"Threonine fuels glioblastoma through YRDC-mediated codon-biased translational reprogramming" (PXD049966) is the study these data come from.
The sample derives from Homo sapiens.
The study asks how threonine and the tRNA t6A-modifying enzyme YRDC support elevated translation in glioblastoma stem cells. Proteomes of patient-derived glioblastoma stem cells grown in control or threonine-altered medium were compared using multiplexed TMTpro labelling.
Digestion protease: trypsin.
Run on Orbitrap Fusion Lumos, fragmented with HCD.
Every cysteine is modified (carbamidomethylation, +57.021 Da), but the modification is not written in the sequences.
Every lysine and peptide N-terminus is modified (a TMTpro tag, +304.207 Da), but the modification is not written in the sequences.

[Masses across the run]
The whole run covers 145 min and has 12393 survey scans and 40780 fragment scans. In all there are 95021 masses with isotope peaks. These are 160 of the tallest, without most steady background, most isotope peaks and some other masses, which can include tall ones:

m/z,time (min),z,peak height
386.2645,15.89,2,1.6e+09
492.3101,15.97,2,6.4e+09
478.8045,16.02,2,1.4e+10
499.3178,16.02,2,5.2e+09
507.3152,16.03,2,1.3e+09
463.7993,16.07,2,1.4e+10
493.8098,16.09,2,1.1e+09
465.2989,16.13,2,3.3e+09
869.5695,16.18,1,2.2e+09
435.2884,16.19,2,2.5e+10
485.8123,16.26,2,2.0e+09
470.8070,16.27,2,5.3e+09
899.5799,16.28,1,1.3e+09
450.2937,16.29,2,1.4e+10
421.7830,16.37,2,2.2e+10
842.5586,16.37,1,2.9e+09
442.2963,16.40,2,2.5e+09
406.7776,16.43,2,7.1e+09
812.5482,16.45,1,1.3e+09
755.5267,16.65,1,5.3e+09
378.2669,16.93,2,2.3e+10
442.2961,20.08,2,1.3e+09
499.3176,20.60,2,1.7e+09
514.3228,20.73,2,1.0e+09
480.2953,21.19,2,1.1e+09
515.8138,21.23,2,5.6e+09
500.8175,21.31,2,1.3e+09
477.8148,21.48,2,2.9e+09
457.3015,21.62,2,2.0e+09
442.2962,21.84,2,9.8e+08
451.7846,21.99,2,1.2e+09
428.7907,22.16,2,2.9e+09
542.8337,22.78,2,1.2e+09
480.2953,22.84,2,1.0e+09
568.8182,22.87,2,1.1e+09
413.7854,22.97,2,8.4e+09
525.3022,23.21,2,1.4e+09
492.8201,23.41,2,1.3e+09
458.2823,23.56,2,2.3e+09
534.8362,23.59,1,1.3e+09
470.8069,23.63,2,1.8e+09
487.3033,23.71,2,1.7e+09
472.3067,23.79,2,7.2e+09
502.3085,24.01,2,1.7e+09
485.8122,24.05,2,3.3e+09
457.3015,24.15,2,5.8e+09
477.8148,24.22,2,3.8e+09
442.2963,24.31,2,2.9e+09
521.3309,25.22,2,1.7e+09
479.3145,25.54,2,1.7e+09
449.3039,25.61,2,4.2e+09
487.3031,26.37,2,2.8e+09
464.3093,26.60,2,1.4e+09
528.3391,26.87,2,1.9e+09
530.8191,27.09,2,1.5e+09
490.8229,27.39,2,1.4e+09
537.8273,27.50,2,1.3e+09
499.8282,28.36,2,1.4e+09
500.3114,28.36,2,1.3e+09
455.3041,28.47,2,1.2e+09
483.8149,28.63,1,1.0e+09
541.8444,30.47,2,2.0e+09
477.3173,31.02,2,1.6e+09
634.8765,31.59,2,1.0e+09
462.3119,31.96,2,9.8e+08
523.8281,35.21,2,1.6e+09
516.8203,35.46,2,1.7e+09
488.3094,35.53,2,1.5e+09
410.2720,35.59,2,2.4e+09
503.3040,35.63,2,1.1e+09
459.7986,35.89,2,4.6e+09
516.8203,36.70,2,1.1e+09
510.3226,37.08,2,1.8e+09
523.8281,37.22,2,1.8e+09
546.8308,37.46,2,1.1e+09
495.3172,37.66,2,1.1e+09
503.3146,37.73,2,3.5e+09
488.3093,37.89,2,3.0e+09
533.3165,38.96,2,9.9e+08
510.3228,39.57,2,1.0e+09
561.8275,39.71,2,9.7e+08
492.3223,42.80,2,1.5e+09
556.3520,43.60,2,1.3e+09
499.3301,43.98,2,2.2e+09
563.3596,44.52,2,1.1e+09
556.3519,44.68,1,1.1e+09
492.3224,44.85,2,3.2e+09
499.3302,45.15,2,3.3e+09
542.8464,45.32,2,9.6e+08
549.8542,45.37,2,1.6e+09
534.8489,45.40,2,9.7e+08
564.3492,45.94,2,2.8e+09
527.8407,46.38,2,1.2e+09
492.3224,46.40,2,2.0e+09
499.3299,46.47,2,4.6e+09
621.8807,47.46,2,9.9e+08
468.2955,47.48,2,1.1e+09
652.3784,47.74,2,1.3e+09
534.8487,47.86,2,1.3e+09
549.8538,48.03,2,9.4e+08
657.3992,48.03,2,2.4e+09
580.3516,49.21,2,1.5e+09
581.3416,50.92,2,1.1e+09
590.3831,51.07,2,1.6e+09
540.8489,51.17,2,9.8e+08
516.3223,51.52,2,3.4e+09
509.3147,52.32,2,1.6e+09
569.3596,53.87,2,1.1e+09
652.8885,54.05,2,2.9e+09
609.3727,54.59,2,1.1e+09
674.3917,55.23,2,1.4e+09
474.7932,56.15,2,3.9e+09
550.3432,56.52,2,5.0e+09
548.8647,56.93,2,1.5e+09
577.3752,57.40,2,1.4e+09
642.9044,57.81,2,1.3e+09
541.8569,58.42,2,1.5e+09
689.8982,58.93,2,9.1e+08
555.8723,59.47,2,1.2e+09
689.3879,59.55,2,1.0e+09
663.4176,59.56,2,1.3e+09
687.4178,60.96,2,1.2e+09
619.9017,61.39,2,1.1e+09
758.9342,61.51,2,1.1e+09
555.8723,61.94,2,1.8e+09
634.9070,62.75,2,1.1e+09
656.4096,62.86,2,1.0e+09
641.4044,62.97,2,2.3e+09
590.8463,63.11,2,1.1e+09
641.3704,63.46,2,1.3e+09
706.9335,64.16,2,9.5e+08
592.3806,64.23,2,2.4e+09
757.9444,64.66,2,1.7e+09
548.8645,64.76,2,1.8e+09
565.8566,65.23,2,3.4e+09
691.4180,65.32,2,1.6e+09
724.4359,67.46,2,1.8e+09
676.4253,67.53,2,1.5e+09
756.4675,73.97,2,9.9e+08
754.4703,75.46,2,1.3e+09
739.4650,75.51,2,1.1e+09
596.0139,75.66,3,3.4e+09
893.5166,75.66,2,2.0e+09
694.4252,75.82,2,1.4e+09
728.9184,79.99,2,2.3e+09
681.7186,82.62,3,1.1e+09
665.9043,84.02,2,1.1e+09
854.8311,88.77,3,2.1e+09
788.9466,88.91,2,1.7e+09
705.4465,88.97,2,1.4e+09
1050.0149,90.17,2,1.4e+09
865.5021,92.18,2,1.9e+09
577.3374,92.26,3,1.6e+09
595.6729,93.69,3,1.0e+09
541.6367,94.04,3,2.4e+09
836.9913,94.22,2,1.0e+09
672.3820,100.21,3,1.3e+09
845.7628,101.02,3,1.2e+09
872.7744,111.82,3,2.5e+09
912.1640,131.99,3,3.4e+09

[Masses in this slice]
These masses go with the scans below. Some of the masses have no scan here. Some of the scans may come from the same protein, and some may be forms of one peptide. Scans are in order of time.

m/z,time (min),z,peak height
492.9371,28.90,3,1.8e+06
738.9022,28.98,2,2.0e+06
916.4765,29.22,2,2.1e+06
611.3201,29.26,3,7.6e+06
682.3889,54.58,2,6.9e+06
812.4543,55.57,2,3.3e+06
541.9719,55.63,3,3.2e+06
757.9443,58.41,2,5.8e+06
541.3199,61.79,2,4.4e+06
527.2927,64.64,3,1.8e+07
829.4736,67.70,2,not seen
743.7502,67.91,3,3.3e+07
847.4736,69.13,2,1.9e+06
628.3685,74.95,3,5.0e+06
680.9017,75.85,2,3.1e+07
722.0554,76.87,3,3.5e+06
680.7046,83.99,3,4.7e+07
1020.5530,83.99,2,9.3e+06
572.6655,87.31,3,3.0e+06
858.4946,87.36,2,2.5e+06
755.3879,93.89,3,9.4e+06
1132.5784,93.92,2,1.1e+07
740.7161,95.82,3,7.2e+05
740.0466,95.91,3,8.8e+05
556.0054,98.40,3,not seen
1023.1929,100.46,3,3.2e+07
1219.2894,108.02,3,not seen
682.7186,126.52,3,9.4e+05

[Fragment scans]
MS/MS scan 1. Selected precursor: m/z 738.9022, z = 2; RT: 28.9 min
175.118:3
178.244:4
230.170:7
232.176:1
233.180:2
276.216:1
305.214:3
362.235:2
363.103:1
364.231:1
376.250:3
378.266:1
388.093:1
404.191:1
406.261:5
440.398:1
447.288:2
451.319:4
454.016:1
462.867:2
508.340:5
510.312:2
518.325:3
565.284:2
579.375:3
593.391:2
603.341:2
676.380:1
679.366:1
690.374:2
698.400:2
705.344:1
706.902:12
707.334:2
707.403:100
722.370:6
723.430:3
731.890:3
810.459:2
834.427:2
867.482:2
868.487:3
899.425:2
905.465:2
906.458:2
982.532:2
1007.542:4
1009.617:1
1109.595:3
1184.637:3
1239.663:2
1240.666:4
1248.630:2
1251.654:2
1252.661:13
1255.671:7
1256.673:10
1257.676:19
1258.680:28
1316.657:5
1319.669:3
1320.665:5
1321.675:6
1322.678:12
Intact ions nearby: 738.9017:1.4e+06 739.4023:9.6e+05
Fragment ions:
| m/z | ion |
|---|---|
| 451.319 | y1 +K |
| 508.340 | y2 +G |
| 579.375 | y3 +A |
| 723.430 | y5 +GS |
| 810.459 | y6 +S |
| 867.482 | y7 +G |
| 406.261 | b1 +T |
| 1007.542 | y9-64 |
| 603.341 | b4-64 |
| 690.374 | b5-64 |
| 834.427 | b7-64 |
| 905.465 | b8-64 |
| 378.266 | a1 |
| 706.902 | precursor-64^2+ |
| 305.214 | intact tag |
Candidate: TGM[Oxidation]GSGSAGK 0.90
Protein: C2 domain-containing protein 5 (C2CD5, Q86YS7)

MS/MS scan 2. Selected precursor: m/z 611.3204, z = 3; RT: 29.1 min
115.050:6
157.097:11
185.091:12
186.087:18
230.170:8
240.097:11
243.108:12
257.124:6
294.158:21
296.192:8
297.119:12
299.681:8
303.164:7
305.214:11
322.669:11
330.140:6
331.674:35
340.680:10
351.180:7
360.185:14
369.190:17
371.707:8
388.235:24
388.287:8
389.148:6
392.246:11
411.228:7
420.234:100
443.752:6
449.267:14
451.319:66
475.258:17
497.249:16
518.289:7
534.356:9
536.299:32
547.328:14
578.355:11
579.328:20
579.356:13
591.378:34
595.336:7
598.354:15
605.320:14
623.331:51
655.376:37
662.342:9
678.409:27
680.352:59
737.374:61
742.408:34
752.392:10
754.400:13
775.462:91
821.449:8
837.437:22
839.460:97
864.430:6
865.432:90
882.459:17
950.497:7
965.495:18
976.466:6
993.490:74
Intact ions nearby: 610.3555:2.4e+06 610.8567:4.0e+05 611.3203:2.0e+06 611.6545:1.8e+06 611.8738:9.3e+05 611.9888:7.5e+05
Fragment ions:
| m/z | ion |
|---|---|
| 451.319 | y1 +K |
| 598.354 | y2 +M[Oxidation] |
| 299.681 | y2^2+ |
| 655.376 | y3 +G |
| 742.408 | y4 +S |
| 371.707 | y4^2+ |
| 839.460 | y5 +P |
| 420.234 | y5^2+ |
| 392.246 | b1 +S |
| 449.267 | b2 +G |
| 536.299 | b3 +S |
| 623.331 | b4 +S |
| 680.352 | b5 +G |
| 737.374 | b6 +G |
| 865.432 | b7 +Q |
| 993.490 | b8 +Q |
| 534.356 | y2-64 |
| 591.378 | y3-64 |
| 678.409 | y4-64 |
| 775.462 | y5-64 |
| 821.449 | y5-18 |
| 388.235 | y5-64^2+ |
| 411.228 | y5-18^2+ |
| 950.497 | y6-17 |
| 475.258 | y6-18^2+ |
| 518.289 | b3-18 |
| 662.342 | b5-18 |
| 976.466 | b8-17 |
| 595.336 | a4 |
| 837.437 | a7 |
| 965.495 | a8 |
| 115.050 | internal GG |
| 157.097 | internal PS-28 |
| 185.091 | internal PS |
| 186.087 | internal GQ |
| 243.108 | internal GGQ |
| 257.124 | internal QQ |
| 330.140 | internal SGGQ |
| 389.148 | internal PSGM[Oxidation] |
| 305.214 | intact tag |
Candidate: SGSSGGQQPSGM[Oxidation]K 0.99
Protein: MICOS complex subunit MIC25 (CHCHD6, Q9BRQ6)

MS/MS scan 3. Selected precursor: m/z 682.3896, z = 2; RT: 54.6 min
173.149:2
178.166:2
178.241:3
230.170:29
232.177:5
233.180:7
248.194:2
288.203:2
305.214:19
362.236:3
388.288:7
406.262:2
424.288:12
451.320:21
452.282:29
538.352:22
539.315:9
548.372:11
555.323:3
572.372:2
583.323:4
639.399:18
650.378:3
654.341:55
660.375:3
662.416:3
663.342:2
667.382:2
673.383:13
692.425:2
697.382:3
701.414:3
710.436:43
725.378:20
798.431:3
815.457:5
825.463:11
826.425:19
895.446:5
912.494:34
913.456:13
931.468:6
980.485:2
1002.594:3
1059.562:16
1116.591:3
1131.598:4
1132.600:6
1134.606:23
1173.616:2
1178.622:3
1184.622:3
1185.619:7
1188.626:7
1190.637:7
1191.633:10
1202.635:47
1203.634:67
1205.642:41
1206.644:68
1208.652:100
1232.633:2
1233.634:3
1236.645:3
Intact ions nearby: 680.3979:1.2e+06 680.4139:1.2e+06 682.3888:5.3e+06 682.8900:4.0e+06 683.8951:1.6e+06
Fragment ions:
| m/z | ion |
|---|---|
| 451.320 | y1 +K |
| 538.352 | y2 +S |
| 639.399 | y3 +T |
| 710.436 | y4 +A |
| 825.463 | y5 +D |
| 912.494 | y6 +S |
| 452.282 | b1 +F |
| 539.315 | b2 +S |
| 654.341 | b3 +D |
| 725.378 | b4 +A |
| 826.425 | b5 +T |
| 913.456 | b6 +S |
| 692.425 | y4-18 |
| 895.446 | b6-18 |
| 424.288 | a1 |
| 697.382 | a4 |
| 798.431 | a5 |
| 673.383 | precursor-18^2+ |
| 305.214 | intact tag |
Candidate: FSDATSK 0.99
Protein: Tax1-binding protein 1 (TAX1BP1, Q86VP1)
Likely interfering peptide: GPLENPK [z=2] - y2 548.372, b3 572.372, y3 662.416, b4 701.414, b5 815.457

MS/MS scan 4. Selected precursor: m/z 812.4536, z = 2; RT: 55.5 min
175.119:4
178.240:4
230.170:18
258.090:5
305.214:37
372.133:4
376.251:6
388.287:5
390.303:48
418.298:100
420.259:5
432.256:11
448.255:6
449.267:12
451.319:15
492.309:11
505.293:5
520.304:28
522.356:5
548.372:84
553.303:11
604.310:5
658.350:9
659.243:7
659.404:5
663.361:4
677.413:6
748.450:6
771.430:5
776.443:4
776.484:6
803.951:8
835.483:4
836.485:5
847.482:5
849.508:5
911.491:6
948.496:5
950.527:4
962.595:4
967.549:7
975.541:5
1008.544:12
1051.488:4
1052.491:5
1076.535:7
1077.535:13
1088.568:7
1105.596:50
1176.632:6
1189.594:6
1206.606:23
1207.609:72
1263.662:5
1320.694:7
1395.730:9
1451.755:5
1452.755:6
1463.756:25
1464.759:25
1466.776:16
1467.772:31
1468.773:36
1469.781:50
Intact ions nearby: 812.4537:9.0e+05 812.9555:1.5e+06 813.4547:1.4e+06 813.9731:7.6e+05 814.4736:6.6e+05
Fragment ions:
| m/z | ion |
|---|---|
| 451.319 | y1 +K |
| 548.372 | y2 +P |
| 677.413 | y3 +E |
| 748.450 | y4 +A |
| 835.483 | y5 +S |
| 1206.606 | y8 +PCN |
| 418.298 | b1 +I |
| 1076.535 | b7 |
| 659.404 | y3-18 |
| 390.303 | a1 |
| 372.133 | internal PCN |
| 659.243 | internal PCNSAE |
| 305.214 | intact tag |
| 836.485 | y5 M+1 |
Candidate: IPCNSAEPK 0.99
Protein: Chromosome alignment-maintaining phosphoprotein 1 (CHAMP1, Q96JM3)
Likely interfering peptide: GSAPPGPVPEGSIR [z=2] - y1 175.119, y4 432.256, b2 449.267, b3 520.304, y6 658.350, b6 771.430, y9 911.491, b8 967.549, y10 1008.544, y11 1105.596, y12 1176.632, y13 1263.662

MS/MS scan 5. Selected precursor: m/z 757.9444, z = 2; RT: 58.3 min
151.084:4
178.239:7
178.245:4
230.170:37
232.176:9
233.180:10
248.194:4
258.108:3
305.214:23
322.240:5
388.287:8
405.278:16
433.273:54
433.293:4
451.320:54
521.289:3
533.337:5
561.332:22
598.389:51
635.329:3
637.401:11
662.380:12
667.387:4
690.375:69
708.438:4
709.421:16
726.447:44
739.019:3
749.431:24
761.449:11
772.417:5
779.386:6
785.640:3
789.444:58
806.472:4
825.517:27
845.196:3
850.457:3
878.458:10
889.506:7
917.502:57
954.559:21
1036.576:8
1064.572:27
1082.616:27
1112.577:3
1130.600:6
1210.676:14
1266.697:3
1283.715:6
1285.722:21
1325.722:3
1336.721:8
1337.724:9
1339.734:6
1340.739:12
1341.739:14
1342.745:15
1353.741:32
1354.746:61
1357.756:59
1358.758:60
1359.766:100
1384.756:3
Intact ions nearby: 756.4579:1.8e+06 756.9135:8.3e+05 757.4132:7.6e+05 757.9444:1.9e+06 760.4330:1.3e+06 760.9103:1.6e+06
Fragment ions:
| m/z | ion |
|---|---|
| 451.320 | y1 +K |
| 598.389 | y2 +F |
| 726.447 | y3 +Q |
| 825.517 | y4 +V |
| 954.559 | y5 +E |
| 1082.616 | y6 +Q |
| 433.273 | b1 +Q |
| 561.332 | b2 +Q |
| 690.375 | b3 +E |
| 789.444 | b4 +V |
| 917.502 | b5 +Q |
| 1064.572 | b6 +F |
| 708.438 | y3-18 |
| 709.421 | y3-17 |
| 772.417 | b4-17 |
| 405.278 | a1 |
| 533.337 | a2 |
| 662.380 | a3 |
| 761.449 | a4 |
| 889.506 | a5 |
| 1036.576 | a6 |
| 749.431 | precursor-17^2+ |
| 258.108 | internal QE |
| 305.214 | intact tag |
Candidate: QQEVQFK 0.99
Protein: Calcium-binding and coiled-coil domain-containing protein 2 (CALCOCO2, Q13137)

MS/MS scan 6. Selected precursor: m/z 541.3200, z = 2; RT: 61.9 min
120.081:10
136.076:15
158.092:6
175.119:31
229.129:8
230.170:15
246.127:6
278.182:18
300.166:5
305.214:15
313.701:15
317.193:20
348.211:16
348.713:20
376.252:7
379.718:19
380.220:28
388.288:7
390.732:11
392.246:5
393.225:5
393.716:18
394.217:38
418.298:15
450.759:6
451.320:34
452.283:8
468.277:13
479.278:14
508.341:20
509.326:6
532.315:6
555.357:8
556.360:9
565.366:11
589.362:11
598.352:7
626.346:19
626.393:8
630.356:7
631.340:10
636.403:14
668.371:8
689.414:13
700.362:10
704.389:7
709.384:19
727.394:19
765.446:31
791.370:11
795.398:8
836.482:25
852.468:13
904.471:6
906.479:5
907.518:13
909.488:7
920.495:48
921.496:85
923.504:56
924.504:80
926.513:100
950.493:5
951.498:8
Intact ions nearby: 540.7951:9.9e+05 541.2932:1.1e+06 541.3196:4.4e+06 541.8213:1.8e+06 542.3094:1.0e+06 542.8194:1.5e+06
Fragment ions:
| m/z | ion |
|---|---|
| 175.119 | y1 +R |
| 317.193 | y3 +AA |
| 630.356 | y6 +LAE |
| 452.283 | b1 +F |
| 565.366 | b2 +L |
| 636.403 | b3 +A |
| 765.446 | b4 +E |
| 836.482 | b5 +A |
| 907.518 | b6 +A |
| 158.092 | y1-17 |
| 229.129 | y2-17 |
| 300.166 | y3-17 |
| 532.315 | precursor-18^2+ |
| 120.081 | Imm-F |
| 305.214 | intact tag |
Candidate: FLAEAAR 0.95
Protein: E3 ubiquitin-protein ligase HECTD3 (HECTD3, Q5T447)

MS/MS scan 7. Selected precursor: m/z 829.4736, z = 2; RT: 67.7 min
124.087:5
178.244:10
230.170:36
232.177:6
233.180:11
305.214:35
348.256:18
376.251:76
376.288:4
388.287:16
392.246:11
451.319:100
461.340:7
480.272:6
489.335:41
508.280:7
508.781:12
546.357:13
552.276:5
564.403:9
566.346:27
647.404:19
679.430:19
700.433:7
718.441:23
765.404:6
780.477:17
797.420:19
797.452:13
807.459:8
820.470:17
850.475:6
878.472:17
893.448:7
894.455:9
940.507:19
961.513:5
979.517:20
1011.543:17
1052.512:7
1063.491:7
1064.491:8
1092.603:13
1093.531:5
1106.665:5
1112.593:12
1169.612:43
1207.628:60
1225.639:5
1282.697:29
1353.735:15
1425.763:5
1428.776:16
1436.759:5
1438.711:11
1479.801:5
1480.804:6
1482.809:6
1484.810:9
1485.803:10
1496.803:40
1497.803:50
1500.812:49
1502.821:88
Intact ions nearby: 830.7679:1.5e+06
Fragment ions:
| m/z | ion |
|---|---|
| 451.319 | y1 +K |
| 566.346 | y2 +D |
| 679.430 | y3 +L |
| 780.477 | y4 +T |
| 940.507 | y5 +C |
| 1011.543 | y6 +A |
| 1112.593 | y7 +T |
| 1169.612 | y8 +G |
| 1282.697 | y9 +I |
| 376.251 | b1 +A |
| 489.335 | b2 +I |
| 546.357 | b3 +G |
| 647.404 | b4 +T |
| 718.441 | b5 +A |
| 878.472 | b6 +C |
| 979.517 | b7 +T |
| 1092.603 | b8 +L |
| 1207.628 | b9 +D |
| 700.433 | b5-18 |
| 961.513 | b7-18 |
| 348.256 | a1 |
| 461.340 | a2 |
| 850.475 | a6 |
| 820.470 | precursor-18^2+ |
| 305.214 | intact tag |
Candidate: AIGTACTLDK 0.99
Protein: C2 domain-containing protein 5 (C2CD5, Q86YS7)

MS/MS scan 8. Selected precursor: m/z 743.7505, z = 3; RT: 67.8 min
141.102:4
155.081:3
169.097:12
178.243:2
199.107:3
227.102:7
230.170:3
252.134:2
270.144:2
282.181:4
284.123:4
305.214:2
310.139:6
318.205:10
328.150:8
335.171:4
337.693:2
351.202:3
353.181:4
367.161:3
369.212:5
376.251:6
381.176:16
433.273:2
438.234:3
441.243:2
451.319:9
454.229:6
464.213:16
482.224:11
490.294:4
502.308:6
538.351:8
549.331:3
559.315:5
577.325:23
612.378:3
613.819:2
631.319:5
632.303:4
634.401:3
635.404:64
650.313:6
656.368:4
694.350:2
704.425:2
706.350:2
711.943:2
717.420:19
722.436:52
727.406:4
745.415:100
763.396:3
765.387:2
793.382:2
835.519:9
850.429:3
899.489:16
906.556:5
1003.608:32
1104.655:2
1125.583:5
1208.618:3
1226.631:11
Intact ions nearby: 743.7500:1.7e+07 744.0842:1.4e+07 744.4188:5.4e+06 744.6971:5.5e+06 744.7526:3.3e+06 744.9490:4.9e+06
Fragment ions:
| m/z | ion |
|---|---|
| 451.319 | y1 +K |
| 538.351 | y2 +S |
| 635.404 | y3 +P |
| 318.205 | y3^2+ |
| 722.436 | y4 +S |
| 835.519 | y5 +I |
| 906.556 | y6 +A |
| 1003.608 | y7 +P |
| 502.308 | y7^2+ |
| 1104.655 | y8 +T |
| 376.251 | b1 +A |
| 433.273 | b2 +G |
| 490.294 | b3 +G |
| 577.325 | b4 +S |
| 745.415 | b6 +PA |
| 899.489 | b8 +PG |
| 1125.583 | b10 +PE |
| 1226.631 | b11 +T |
| 704.425 | y4-18 |
| 559.315 | b4-18 |
| 656.368 | b5-18 |
| 727.406 | b6-18 |
| 1208.618 | b11-18 |
| 549.331 | a4 |
| 717.420 | a6 |
| 141.102 | internal PA-28 |
| 155.081 | internal PG |
| 169.097 | internal PA |
| 199.107 | internal TP |
| 227.102 | internal PE |
| 252.134 | internal PGP |
| 270.144 | internal TPA |
| 282.181 | internal PAI |
| 284.123 | internal GPE |
| 310.139 | internal PET-18 |
| 328.150 | internal PET |
| 353.181 | internal SPAP |
| 369.212 | internal PAIS |
| 381.176 | internal PGPE |
| 482.224 | internal PGPET |
| 305.214 | intact tag |
Candidate: AGGSPAPGPETPAISPSK 0.99
Protein: Deoxyuridine 5'-triphosphate nucleotidohydrolase, mitochondrial (DUT, P33316)

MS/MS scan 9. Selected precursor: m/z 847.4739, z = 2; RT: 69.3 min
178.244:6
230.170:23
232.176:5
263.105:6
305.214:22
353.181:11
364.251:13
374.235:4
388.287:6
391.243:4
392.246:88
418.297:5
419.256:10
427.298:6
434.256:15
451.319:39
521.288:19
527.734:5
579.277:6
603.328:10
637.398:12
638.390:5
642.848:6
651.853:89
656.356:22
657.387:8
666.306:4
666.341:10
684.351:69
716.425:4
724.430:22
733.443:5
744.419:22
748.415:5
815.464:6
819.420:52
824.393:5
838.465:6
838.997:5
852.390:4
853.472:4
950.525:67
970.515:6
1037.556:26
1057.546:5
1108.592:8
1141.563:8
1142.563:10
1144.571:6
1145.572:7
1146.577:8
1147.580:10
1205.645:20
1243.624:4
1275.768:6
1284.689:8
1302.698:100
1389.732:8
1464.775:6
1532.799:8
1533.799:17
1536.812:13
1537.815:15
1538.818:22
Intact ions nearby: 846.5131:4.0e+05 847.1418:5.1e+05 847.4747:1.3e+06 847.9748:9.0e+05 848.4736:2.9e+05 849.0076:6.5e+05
Fragment ions:
| m/z | ion |
|---|---|
| 451.319 | y1 +K |
| 637.398 | y2 +W |
| 724.430 | y3 +S |
| 853.472 | y4 +E |
| 950.525 | y5 +P |
| 1037.556 | y6 +S |
| 1108.592 | y7 +A |
| 1205.645 | y8 +P |
| 603.328 | y8^2+ |
| 1302.698 | y9 +P |
| 651.853 | y9^2+ |
| 392.246 | b1 +S |
| 657.387 | b4 +PPA |
| 744.419 | b5 +S |
| 970.515 | b7 +PE |
| 1057.546 | b8 +S |
| 1243.624 | b9 +W |
| 1284.689 | y9-18 |
| 642.848 | y9-18^2+ |
| 364.251 | a1 |
| 716.425 | a5 |
| 838.465 | precursor-18^2+ |
| 353.181 | internal PPAS |
| 579.277 | internal PPASPE |
| 305.214 | intact tag |
Candidate: SPPASPESWK 0.99
Protein: Chromosome alignment-maintaining phosphoprotein 1 (CHAMP1, Q96JM3)

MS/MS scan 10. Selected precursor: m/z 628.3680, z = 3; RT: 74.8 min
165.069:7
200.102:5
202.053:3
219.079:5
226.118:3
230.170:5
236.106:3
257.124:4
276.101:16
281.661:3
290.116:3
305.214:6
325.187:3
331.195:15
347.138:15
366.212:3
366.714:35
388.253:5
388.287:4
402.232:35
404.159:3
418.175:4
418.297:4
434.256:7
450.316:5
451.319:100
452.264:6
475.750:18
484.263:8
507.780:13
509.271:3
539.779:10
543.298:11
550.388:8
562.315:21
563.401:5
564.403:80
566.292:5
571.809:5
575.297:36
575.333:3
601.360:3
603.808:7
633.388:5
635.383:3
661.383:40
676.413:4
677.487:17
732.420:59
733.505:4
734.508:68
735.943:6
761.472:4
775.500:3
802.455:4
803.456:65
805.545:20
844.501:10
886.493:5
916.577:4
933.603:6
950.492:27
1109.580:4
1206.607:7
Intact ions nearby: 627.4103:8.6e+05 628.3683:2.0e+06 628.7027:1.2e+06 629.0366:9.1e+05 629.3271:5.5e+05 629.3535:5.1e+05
Fragment ions:
| m/z | ion |
|---|---|
| 451.319 | y1 +K |
| 564.403 | y2 +L |
| 677.487 | y3 +L |
| 734.508 | y4 +G |
| 805.545 | y5 +A |
| 933.603 | y6 +Q |
| 434.256 | b1 +E |
| 562.315 | b2 +Q |
| 661.383 | b3 +V |
| 732.420 | b4 +A |
| 803.456 | b5 +A |
| 950.492 | b6 +M[Oxidation] |
| 1206.607 | b9 +QAG |
| 916.577 | y6-17 |
| 886.493 | b6-64 |
| 633.388 | a3 |
| 200.102 | internal QA |
| 219.079 | internal AM[Oxidation] |
| 257.124 | internal QAG |
| 276.101 | internal M[Oxidation]Q |
| 290.116 | internal AAM[Oxidation] |
| 347.138 | internal AM[Oxidation]Q |
| 404.159 | internal M[Oxidation]QAG |
| 418.175 | internal AAM[Oxidation]Q |
| 305.214 | intact tag |
Candidate: EQVAAM[Oxidation]QAGLLK 0.99
Protein: E3 ubiquitin-protein ligase HECTD3 (HECTD3, Q5T447)

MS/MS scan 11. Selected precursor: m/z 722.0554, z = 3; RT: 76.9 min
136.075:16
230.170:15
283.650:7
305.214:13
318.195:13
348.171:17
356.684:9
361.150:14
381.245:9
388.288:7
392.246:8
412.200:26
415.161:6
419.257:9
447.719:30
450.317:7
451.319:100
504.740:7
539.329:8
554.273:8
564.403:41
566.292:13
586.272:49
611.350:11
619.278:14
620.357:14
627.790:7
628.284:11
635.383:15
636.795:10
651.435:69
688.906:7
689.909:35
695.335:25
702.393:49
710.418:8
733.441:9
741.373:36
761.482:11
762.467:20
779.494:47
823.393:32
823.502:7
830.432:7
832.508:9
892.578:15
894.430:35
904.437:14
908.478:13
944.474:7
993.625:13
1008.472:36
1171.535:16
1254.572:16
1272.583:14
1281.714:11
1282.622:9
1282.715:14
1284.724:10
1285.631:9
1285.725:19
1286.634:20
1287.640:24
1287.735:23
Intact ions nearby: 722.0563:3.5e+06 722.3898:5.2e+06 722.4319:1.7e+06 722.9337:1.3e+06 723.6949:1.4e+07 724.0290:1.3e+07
Fragment ions:
| m/z | ion |
|---|---|
| 451.319 | y1 +K |
| 564.403 | y2 +L |
| 651.435 | y3 +S |
| 779.494 | y4 +Q |
| 892.578 | y5 +I |
| 993.625 | y6 +T |
| 419.257 | b1 +N |
| 566.292 | b2 +M[Oxidation] |
| 695.335 | b3 +E |
| 823.393 | b4 +Q |
| 894.430 | b5 +A |
| 1008.472 | b6 +N |
| 1171.535 | b7 +Y |
| 1272.583 | b8 +T |
| 761.482 | y4-18 |
| 762.467 | y4-17 |
| 381.245 | y4-18^2+ |
| 830.432 | b5-64 |
| 944.474 | b6-64 |
| 1254.572 | b8-18 |
| 136.075 | Imm-Y |
| 305.214 | intact tag |
Candidate: NM[Oxidation]EQANYTIQSLK 0.99
Protein: Charged multivesicular body protein 5 (CHMP5, Q9NZZ3)

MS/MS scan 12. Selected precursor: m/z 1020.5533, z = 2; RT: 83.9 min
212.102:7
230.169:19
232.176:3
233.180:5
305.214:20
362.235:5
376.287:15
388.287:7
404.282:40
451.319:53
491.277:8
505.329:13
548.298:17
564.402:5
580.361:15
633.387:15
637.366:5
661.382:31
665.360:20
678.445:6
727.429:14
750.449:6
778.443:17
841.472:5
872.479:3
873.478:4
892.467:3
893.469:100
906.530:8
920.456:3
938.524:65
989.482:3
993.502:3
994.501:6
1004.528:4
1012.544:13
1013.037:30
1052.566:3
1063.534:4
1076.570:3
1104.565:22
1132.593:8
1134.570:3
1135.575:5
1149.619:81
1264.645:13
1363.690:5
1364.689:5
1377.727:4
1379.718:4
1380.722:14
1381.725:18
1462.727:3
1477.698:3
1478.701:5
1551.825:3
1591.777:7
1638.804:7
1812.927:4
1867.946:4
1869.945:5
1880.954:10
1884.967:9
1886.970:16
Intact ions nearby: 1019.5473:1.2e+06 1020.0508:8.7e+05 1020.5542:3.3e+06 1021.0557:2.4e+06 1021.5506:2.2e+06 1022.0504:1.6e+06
Fragment ions:
| m/z | ion |
|---|---|
| 451.319 | y1 +K |
| 564.402 | y2 +I |
| 678.445 | y3 +N |
| 906.530 | y5 +NN |
| 1379.718 | y9 |
| 362.235 | b1 +G |
| 491.277 | b2 +E |
| 548.298 | b3 +G |
| 661.382 | b4 +L |
| 872.479 | b6 +PN |
| 1134.570 | b8 +FD |
| 1004.528 | y6-17 |
| 633.387 | a4 |
| 305.214 | intact tag |
Candidate: GEGLPNFDNNNIK 0.99
Protein: DnaJ homolog subfamily B member 11 (DNAJB11, Q9UBS4)

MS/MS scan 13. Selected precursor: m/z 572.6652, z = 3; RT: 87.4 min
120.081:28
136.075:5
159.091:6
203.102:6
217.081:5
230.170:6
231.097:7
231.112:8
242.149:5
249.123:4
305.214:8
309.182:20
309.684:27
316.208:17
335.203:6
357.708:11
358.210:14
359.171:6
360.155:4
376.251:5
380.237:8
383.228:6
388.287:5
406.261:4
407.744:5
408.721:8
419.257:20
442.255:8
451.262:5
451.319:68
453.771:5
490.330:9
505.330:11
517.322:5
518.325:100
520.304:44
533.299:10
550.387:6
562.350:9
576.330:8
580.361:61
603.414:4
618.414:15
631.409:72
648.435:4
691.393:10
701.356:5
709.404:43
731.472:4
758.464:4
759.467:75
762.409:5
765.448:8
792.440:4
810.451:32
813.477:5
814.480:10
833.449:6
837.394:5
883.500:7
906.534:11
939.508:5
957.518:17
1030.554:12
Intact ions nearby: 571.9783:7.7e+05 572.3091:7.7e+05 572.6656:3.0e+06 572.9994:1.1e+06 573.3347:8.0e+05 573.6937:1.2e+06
Fragment ions:
| m/z | ion |
|---|---|
| 451.319 | y1 +K |
| 580.361 | y2 +E |
| 709.404 | y3 +E |
| 810.451 | y4 +T |
| 957.518 | y5 +F |
| 419.257 | b1 +N |
| 518.325 | b2 +V |
| 631.409 | b3 +L |
| 759.467 | b4 +Q |
| 906.534 | b5 +F |
| 562.350 | y2-18 |
| 691.393 | y3-18 |
| 792.440 | y4-18 |
| 939.508 | y5-18 |
| 490.330 | a2 |
| 603.414 | a3 |
| 731.472 | a4 |
| 203.102 | internal TE-28 |
| 231.097 | internal TE |
| 231.112 | internal FT-18 |
| 242.149 | internal LQ |
| 249.123 | internal FT |
| 120.081 | Imm-F |
| 305.214 | intact tag |
Candidate: NVLQFTEEK 0.99
Protein: Chromosome alignment-maintaining phosphoprotein 1 (CHAMP1, Q96JM3)

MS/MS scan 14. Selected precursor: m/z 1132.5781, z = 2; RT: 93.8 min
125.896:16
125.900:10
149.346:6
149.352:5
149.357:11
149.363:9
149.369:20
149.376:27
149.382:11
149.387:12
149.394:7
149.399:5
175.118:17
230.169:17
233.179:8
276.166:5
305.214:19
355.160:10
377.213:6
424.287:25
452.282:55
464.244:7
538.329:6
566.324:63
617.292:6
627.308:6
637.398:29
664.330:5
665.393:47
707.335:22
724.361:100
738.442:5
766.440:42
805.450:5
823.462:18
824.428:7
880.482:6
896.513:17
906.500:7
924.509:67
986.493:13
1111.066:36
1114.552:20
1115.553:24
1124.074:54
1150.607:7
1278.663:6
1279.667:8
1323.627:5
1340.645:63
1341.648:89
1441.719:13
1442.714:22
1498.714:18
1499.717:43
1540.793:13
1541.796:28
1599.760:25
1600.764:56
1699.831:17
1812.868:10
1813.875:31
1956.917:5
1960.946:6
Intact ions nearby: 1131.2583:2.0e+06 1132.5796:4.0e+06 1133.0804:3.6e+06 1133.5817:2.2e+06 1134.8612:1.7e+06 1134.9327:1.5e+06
Fragment ions:
| m/z | ion |
|---|---|
| 175.118 | y1 +R |
| 276.166 | y2 +T |
| 377.213 | y3 +T |
| 464.244 | y4 +S |
| 627.308 | y5 +Y |
| 724.361 | y6 +P |
| 986.493 | y8 +YV |
| 1114.552 | y9 +Q |
| 1340.645 | y11 +PE |
| 1498.714 | y13 +GT |
| 1599.760 | y14 +T |
| 1812.868 | y16 +NV |
| 452.282 | b1 +F |
| 566.324 | b2 +N |
| 665.393 | b3 +V |
| 766.440 | b4 +T |
| 823.462 | b5 +G |
| 924.509 | b6 +T |
| 1150.607 | b8 +PE |
| 1278.663 | b9 +Q |
| 1441.719 | b10 +Y |
| 1540.793 | b11 +V |
| 707.335 | y6-17 |
| 1323.627 | y11-17 |
| 805.450 | b5-18 |
| 906.500 | b6-18 |
| 424.287 | a1 |
| 538.329 | a2 |
| 637.398 | a3 |
| 738.442 | a4 |
| 896.513 | a6 |
| 1124.074 | precursor-17^2+ |
| 355.160 | internal PEQ |
| 617.292 | internal PEQYV |
| 305.214 | intact tag |
| 1115.553 | y9 M+1 |
| 1279.667 | b9 M+1 |
| 1341.648 | y11 M+1 |
| 1442.714 | b10 M+1 |
Candidate: FNVTGTPEQYVPYSTTR 0.99
Protein: NADH dehydrogenase [ubiquinone] 1 alpha subcomplex subunit 12 (NDUFA12, Q9UI09)

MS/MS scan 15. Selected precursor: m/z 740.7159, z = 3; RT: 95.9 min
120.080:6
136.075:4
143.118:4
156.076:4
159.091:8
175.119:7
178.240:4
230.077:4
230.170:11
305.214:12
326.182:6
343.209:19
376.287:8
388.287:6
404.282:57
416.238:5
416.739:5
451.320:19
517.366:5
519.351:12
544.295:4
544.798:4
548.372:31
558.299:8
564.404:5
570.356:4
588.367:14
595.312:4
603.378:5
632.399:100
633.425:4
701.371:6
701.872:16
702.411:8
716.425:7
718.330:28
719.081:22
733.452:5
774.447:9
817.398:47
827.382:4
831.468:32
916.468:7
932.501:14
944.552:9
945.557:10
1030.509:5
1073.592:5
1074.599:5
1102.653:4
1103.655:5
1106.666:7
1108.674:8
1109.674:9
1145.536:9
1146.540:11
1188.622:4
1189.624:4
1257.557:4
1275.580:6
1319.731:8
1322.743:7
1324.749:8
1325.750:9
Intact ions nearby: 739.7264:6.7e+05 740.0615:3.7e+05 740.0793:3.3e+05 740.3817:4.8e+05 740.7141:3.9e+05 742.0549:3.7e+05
Fragment ions:
| m/z | ion |
|---|---|
| 175.119 | y1 +R |
| 343.209 | y3 +PA |
| 558.299 | y5 +SQ |
| 718.330 | y6 +C |
| 817.398 | y7 +V |
| 916.468 | y8 +V |
| 1030.509 | y9 +N |
| 1145.536 | y10 +D |
| 404.282 | b1 +V |
| 588.367 | b3 +PS |
| 774.447 | b4 +W |
| 831.468 | b5 +G |
| 944.552 | b6 +L |
| 1073.592 | b7 +E |
| 1188.622 | b8 +D |
| 326.182 | y3-17 |
| 1257.557 | y11-17 |
| 570.356 | b3-18 |
| 376.287 | a1 |
| 159.091 | Imm-W |
| 305.214 | intact tag |
| 945.557 | b6 M+1 |
| 1074.599 | b7 M+1 |
| 1146.540 | y10 M+1 |
| 1189.624 | b8 M+1 |
Candidate: VPSWGLEDNVVCSQPAR with an M+2 precursor 0.99
Protein: Tax1-binding protein 1 (TAX1BP1, Q86VP1)

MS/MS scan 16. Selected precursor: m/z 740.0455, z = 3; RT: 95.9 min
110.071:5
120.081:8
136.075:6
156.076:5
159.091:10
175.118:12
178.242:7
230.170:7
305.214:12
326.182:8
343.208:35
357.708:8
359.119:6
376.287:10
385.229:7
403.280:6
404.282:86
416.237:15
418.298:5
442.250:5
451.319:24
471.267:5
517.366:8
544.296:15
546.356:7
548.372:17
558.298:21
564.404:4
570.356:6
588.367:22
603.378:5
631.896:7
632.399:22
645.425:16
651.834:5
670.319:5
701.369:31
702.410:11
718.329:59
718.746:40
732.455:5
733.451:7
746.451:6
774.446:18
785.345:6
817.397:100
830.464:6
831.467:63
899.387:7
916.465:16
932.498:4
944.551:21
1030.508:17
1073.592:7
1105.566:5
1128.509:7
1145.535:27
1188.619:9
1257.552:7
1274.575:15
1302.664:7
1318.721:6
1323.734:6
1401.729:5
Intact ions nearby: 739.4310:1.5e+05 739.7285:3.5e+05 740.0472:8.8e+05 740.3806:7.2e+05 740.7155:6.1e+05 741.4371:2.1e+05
Fragment ions:
| m/z | ion |
|---|---|
| 175.118 | y1 +R |
| 343.208 | y3 +PA |
| 471.267 | y4 +Q |
| 558.298 | y5 +S |
| 718.329 | y6 +C |
| 817.397 | y7 +V |
| 916.465 | y8 +V |
| 1030.508 | y9 +N |
| 1145.535 | y10 +D |
| 1274.575 | y11 +E |
| 404.282 | b1 +V |
| 588.367 | b3 +PS |
| 774.446 | b4 +W |
| 831.467 | b5 +G |
| 944.551 | b6 +L |
| 1073.592 | b7 +E |
| 1188.619 | b8 +D |
| 1302.664 | b9 +N |
| 1401.729 | b10 +V |
| 326.182 | y3-17 |
| 1128.509 | y10-17 |
| 1257.552 | y11-17 |
| 570.356 | b3-18 |
| 376.287 | a1 |
| 746.451 | a4 |
| 359.119 | internal EDN |
| 670.319 | internal PSWGLE |
| 159.091 | Imm-W |
| 305.214 | intact tag |
Candidate: VPSWGLEDNVVCSQPAR 0.99
Protein: Tax1-binding protein 1 (TAX1BP1, Q86VP1)

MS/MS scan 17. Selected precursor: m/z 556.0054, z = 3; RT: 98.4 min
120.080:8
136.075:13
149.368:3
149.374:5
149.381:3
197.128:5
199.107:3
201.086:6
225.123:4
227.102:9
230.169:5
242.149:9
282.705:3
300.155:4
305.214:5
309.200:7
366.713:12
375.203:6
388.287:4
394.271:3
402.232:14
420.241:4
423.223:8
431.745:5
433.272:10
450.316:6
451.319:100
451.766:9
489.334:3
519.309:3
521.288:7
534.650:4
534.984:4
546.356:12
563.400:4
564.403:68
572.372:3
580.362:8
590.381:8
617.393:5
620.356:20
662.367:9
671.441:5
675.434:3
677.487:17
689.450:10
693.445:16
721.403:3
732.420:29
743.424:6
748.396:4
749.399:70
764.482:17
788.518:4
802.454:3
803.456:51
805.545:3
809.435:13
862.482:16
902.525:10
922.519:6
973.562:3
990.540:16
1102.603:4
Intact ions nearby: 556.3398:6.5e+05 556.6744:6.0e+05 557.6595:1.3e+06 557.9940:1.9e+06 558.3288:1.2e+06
Fragment ions:
| m/z | ion |
|---|---|
| 451.319 | y1 +K |
| 564.403 | y2 +L |
| 282.705 | y2^2+ |
| 693.445 | y3 +E |
| 764.482 | y4 +A |
| 433.272 | b1 +Q |
| 546.356 | b2 +L |
| 617.393 | b3 +A |
| 732.420 | b4 +D |
| 803.456 | b5 +A |
| 902.525 | b6 +V |
| 973.562 | b7 +A |
| 1102.603 | b8 +E |
| 675.434 | y3-18 |
| 201.086 | internal AE |
| 242.149 | internal AVA |
| 300.155 | internal LAD |
| 305.214 | intact tag |
Candidate: QLADAVAELK 0.99
Protein: Tax1-binding protein 1 (TAX1BP1, Q86VP1)

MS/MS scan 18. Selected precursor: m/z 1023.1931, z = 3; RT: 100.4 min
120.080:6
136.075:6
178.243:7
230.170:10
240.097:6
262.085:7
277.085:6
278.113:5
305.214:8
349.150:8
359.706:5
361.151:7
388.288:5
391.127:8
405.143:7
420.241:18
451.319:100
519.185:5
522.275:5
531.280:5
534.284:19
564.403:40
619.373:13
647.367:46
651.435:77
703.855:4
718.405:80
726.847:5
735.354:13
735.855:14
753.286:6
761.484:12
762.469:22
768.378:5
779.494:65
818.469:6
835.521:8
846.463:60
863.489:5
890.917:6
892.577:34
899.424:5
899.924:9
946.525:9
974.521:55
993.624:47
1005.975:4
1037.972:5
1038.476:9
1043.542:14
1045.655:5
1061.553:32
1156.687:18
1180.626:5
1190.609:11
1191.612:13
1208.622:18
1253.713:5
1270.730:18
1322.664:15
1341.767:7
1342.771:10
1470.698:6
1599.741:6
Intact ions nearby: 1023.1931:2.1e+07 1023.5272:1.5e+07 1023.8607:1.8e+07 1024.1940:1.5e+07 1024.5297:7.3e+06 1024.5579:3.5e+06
Compared with scan 11, the neutral mass is about 903.41 Da heavier. Recurring here: that scan's y1, y2, y3, y4, y5 and y6. Shifted by that mass: scan 11's b1 to 1322.664 (b9 here).
Fragment ions:
| m/z | ion |
|---|---|
| 451.319 | y1 +K |
| 564.403 | y2 +L |
| 651.435 | y3 +S |
| 779.494 | y4 +Q |
| 892.577 | y5 +I |
| 993.624 | y6 +T |
| 1156.687 | y7 +Y |
| 1270.730 | y8 +N |
| 1341.767 | y9 +A |
| 420.241 | b1 +D |
| 534.284 | b2 +N |
| 647.367 | b3 +L |
| 718.405 | b4 +A |
| 846.463 | b5 +Q |
| 974.521 | b6 +Q |
| 1061.553 | b7 +S |
| 1208.622 | b8 +F |
| 1322.664 | b9 +N |
| 761.484 | y4-18 |
| 762.469 | y4-17 |
| 1253.713 | y8-17 |
| 1043.542 | b7-18 |
| 1190.609 | b8-18 |
| 619.373 | a3 |
| 818.469 | a5 |
| 946.525 | a6 |
| 1180.626 | a8 |
| 262.085 | internal NM[Oxidation] |
| 277.085 | internal M[Oxidation]E |
| 278.113 | internal NY |
| 349.150 | internal SFN |
| 391.127 | internal NM[Oxidation]E |
| 405.143 | internal M[Oxidation]EQ |
| 519.185 | internal NM[Oxidation]EQ |
| 120.080 | Imm-F |
| 136.075 | Imm-Y |
| 305.214 | intact tag |
| 1191.612 | b8-18 M+1 |
| 1342.771 | y9 M+1 |
Candidate: DNLAQQSFNM[Oxidation]EQANYTIQSLK 0.99
Protein: Charged multivesicular body protein 5 (CHMP5, Q9NZZ3)

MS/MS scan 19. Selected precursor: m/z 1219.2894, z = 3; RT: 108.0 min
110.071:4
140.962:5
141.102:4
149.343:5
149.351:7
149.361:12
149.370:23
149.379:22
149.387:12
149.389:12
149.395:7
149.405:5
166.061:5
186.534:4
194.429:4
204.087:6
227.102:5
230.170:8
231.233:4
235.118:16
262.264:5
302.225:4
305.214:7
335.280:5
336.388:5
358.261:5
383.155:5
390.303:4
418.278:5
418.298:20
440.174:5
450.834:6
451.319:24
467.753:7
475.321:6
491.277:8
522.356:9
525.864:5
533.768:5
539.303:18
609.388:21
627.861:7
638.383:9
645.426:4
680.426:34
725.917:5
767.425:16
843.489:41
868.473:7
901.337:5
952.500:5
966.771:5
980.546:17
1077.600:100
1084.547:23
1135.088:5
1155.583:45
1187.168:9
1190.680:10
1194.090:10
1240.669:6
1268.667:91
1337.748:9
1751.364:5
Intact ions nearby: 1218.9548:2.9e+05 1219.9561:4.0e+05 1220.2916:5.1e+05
Fragment ions:
| m/z | ion |
|---|---|
| 451.319 | y1 +K |
| 522.356 | y2 +A |
| 609.388 | y3 +S |
| 680.426 | y4 +A |
| 843.489 | y5 +Y |
| 980.546 | y6 +H |
| 1077.600 | y7 +P |
| 539.303 | y7^2+ |
| 1190.680 | y8 +L |
| 1337.748 | y9 +F |
| 725.917 | y10^2+ +L |
| 1194.090 | y19^2+ |
| 418.298 | b1 +L |
| 475.321 | b2 +G |
| 638.383 | b3 +Y |
| 767.425 | b4 +E |
| 868.473 | b5 +T |
| 1084.547 | b7 +TD |
| 1155.583 | b8 +A |
| 1268.667 | b9 +L |
| 390.303 | a1 |
| 1240.669 | a9 |
| 227.102 | internal PE |
| 235.118 | internal PH |
| 110.071 | Imm-H |
| 305.214 | intact tag |
Candidate: LGYETTDALPESSTCSSTLFLPHYASAK with an M+1 precursor 0.99
Protein: E3 ubiquitin-protein ligase HECTD3 (HECTD3, Q5T447)

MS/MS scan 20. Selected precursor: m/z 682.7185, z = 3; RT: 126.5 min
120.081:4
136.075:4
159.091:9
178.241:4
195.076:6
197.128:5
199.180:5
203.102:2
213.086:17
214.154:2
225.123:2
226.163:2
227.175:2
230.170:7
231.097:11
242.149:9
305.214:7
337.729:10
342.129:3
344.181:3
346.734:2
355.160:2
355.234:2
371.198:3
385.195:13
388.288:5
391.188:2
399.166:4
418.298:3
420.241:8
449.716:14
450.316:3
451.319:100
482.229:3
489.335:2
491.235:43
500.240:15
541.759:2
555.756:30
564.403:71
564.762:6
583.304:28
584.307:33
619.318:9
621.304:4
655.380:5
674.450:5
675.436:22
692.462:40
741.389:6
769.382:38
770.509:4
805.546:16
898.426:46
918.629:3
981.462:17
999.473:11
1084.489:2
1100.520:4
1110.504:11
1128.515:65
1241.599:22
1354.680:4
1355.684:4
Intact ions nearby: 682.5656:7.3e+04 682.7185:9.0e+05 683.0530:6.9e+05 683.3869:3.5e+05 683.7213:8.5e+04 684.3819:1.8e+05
Fragment ions:
| m/z | ion |
|---|---|
| 451.319 | y1 +K |
| 226.163 | y1^2+ |
| 564.403 | y2 +L |
| 692.462 | y3 +Q |
| 346.734 | y3^2+ |
| 805.546 | y4 +L |
| 918.629 | y5 +L |
| 420.241 | b1 +D |
| 583.304 | b2 +Y |
| 769.382 | b3 +W |
| 898.426 | b4 +E |
| 999.473 | b5 +T |
| 1128.515 | b6 +E |
| 1241.599 | b7 +L |
| 1354.680 | b8 +L |
| 674.450 | y3-18 |
| 675.436 | y3-17 |
| 981.462 | b5-18 |
| 1110.504 | b6-18 |
| 741.389 | a3 |
| 1100.520 | a6 |
| 199.180 | internal LL-28 |
| 203.102 | internal ET-28 |
| 213.086 | internal ET-18 |
| 214.154 | internal LQ-28 |
| 227.175 | internal LL |
| 231.097 | internal ET |
| 242.149 | internal LQ |
| 344.181 | internal TEL |
| 355.234 | internal LLQ |
| 136.075 | Imm-Y |
| 159.091 | Imm-W |
| 305.214 | intact tag |
| 1355.684 | b8 M+1 |
Candidate: DYWETELLQLK 0.99
Protein: Calcium-binding and coiled-coil domain-containing protein 2 (CALCOCO2, Q13137)

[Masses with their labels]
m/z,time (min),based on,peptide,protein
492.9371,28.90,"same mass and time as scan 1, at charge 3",TGM[Oxidation]GSGSAGK,C2CD5
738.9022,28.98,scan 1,TGM[Oxidation]GSGSAGK,C2CD5
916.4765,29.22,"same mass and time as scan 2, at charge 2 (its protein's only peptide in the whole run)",SGSSGGQQPSGM[Oxidation]K,CHCHD6 (rests on one peptide)
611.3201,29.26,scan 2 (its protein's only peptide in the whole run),SGSSGGQQPSGM[Oxidation]K,CHCHD6 (rests on one peptide)
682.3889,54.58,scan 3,FSDATSK,TAX1BP1
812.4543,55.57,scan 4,IPCNSAEPK,CHAMP1
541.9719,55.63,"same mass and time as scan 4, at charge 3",IPCNSAEPK,CHAMP1
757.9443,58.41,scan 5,QQEVQFK,CALCOCO2
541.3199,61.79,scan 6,FLAEAAR,HECTD3
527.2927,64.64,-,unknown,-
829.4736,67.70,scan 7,AIGTACTLDK,C2CD5
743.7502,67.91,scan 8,AGGSPAPGPETPAISPSK,DUT
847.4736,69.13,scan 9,SPPASPESWK,CHAMP1
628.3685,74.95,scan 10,EQVAAM[Oxidation]QAGLLK,HECTD3
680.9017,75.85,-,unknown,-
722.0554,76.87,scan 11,NM[Oxidation]EQANYTIQSLK,CHMP5
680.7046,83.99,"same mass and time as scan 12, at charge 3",GEGLPNFDNNNIK,DNAJB11
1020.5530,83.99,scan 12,GEGLPNFDNNNIK,DNAJB11
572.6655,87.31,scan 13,NVLQFTEEK,CHAMP1
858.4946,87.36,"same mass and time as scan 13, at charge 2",NVLQFTEEK,CHAMP1
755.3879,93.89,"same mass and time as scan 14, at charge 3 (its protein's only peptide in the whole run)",FNVTGTPEQYVPYSTTR,NDUFA12 (rests on one peptide)
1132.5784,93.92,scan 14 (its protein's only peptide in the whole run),FNVTGTPEQYVPYSTTR,NDUFA12 (rests on one peptide)
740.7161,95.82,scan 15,VPSWGLEDNVVCSQPAR with an M+2 precursor,TAX1BP1
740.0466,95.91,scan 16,VPSWGLEDNVVCSQPAR,TAX1BP1
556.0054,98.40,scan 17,QLADAVAELK,TAX1BP1
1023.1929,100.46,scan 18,DNLAQQSFNM[Oxidation]EQANYTIQSLK,CHMP5
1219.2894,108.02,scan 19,LGYETTDALPESSTCSSTLFLPHYASAK with an M+1 precursor,HECTD3
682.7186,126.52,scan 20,DYWETELLQLK,CALCOCO2

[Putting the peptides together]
- Scans 1 and 7: 2 peptides of C2 domain-containing protein 5 (C2CD5, Q86YS7). These scans cover residues 238-247 and 317-326 of its 1000 residues.
- Scans 3, 15, 16 and 17: 3 peptides of Tax1-binding protein 1 (TAX1BP1, Q86VP1). These scans cover residues 224-230, 404-413 and 664-680 of its 789 residues.
- Scans 4, 9 and 13: 3 peptides of Chromosome alignment-maintaining phosphoprotein 1 (CHAMP1, Q96JM3). These scans cover residues 117-125, 382-391 and 681-689 of its 812 residues.
- Scans 5 and 20: 2 peptides of Calcium-binding and coiled-coil domain-containing protein 2 (CALCOCO2, Q13137). These scans cover residues 88-94 and 203-213 of its 446 residues.
- Scans 6, 10 and 19: 3 peptides of E3 ubiquitin-protein ligase HECTD3 (HECTD3, Q5T447). These scans cover residues 22-28, 713-724 and 809-836 of its 861 residues.
- Scans 11 and 18: 2 peptides of Charged multivesicular body protein 5 (CHMP5, Q9NZZ3). These scans cover residues 80-100 of its 219 residues.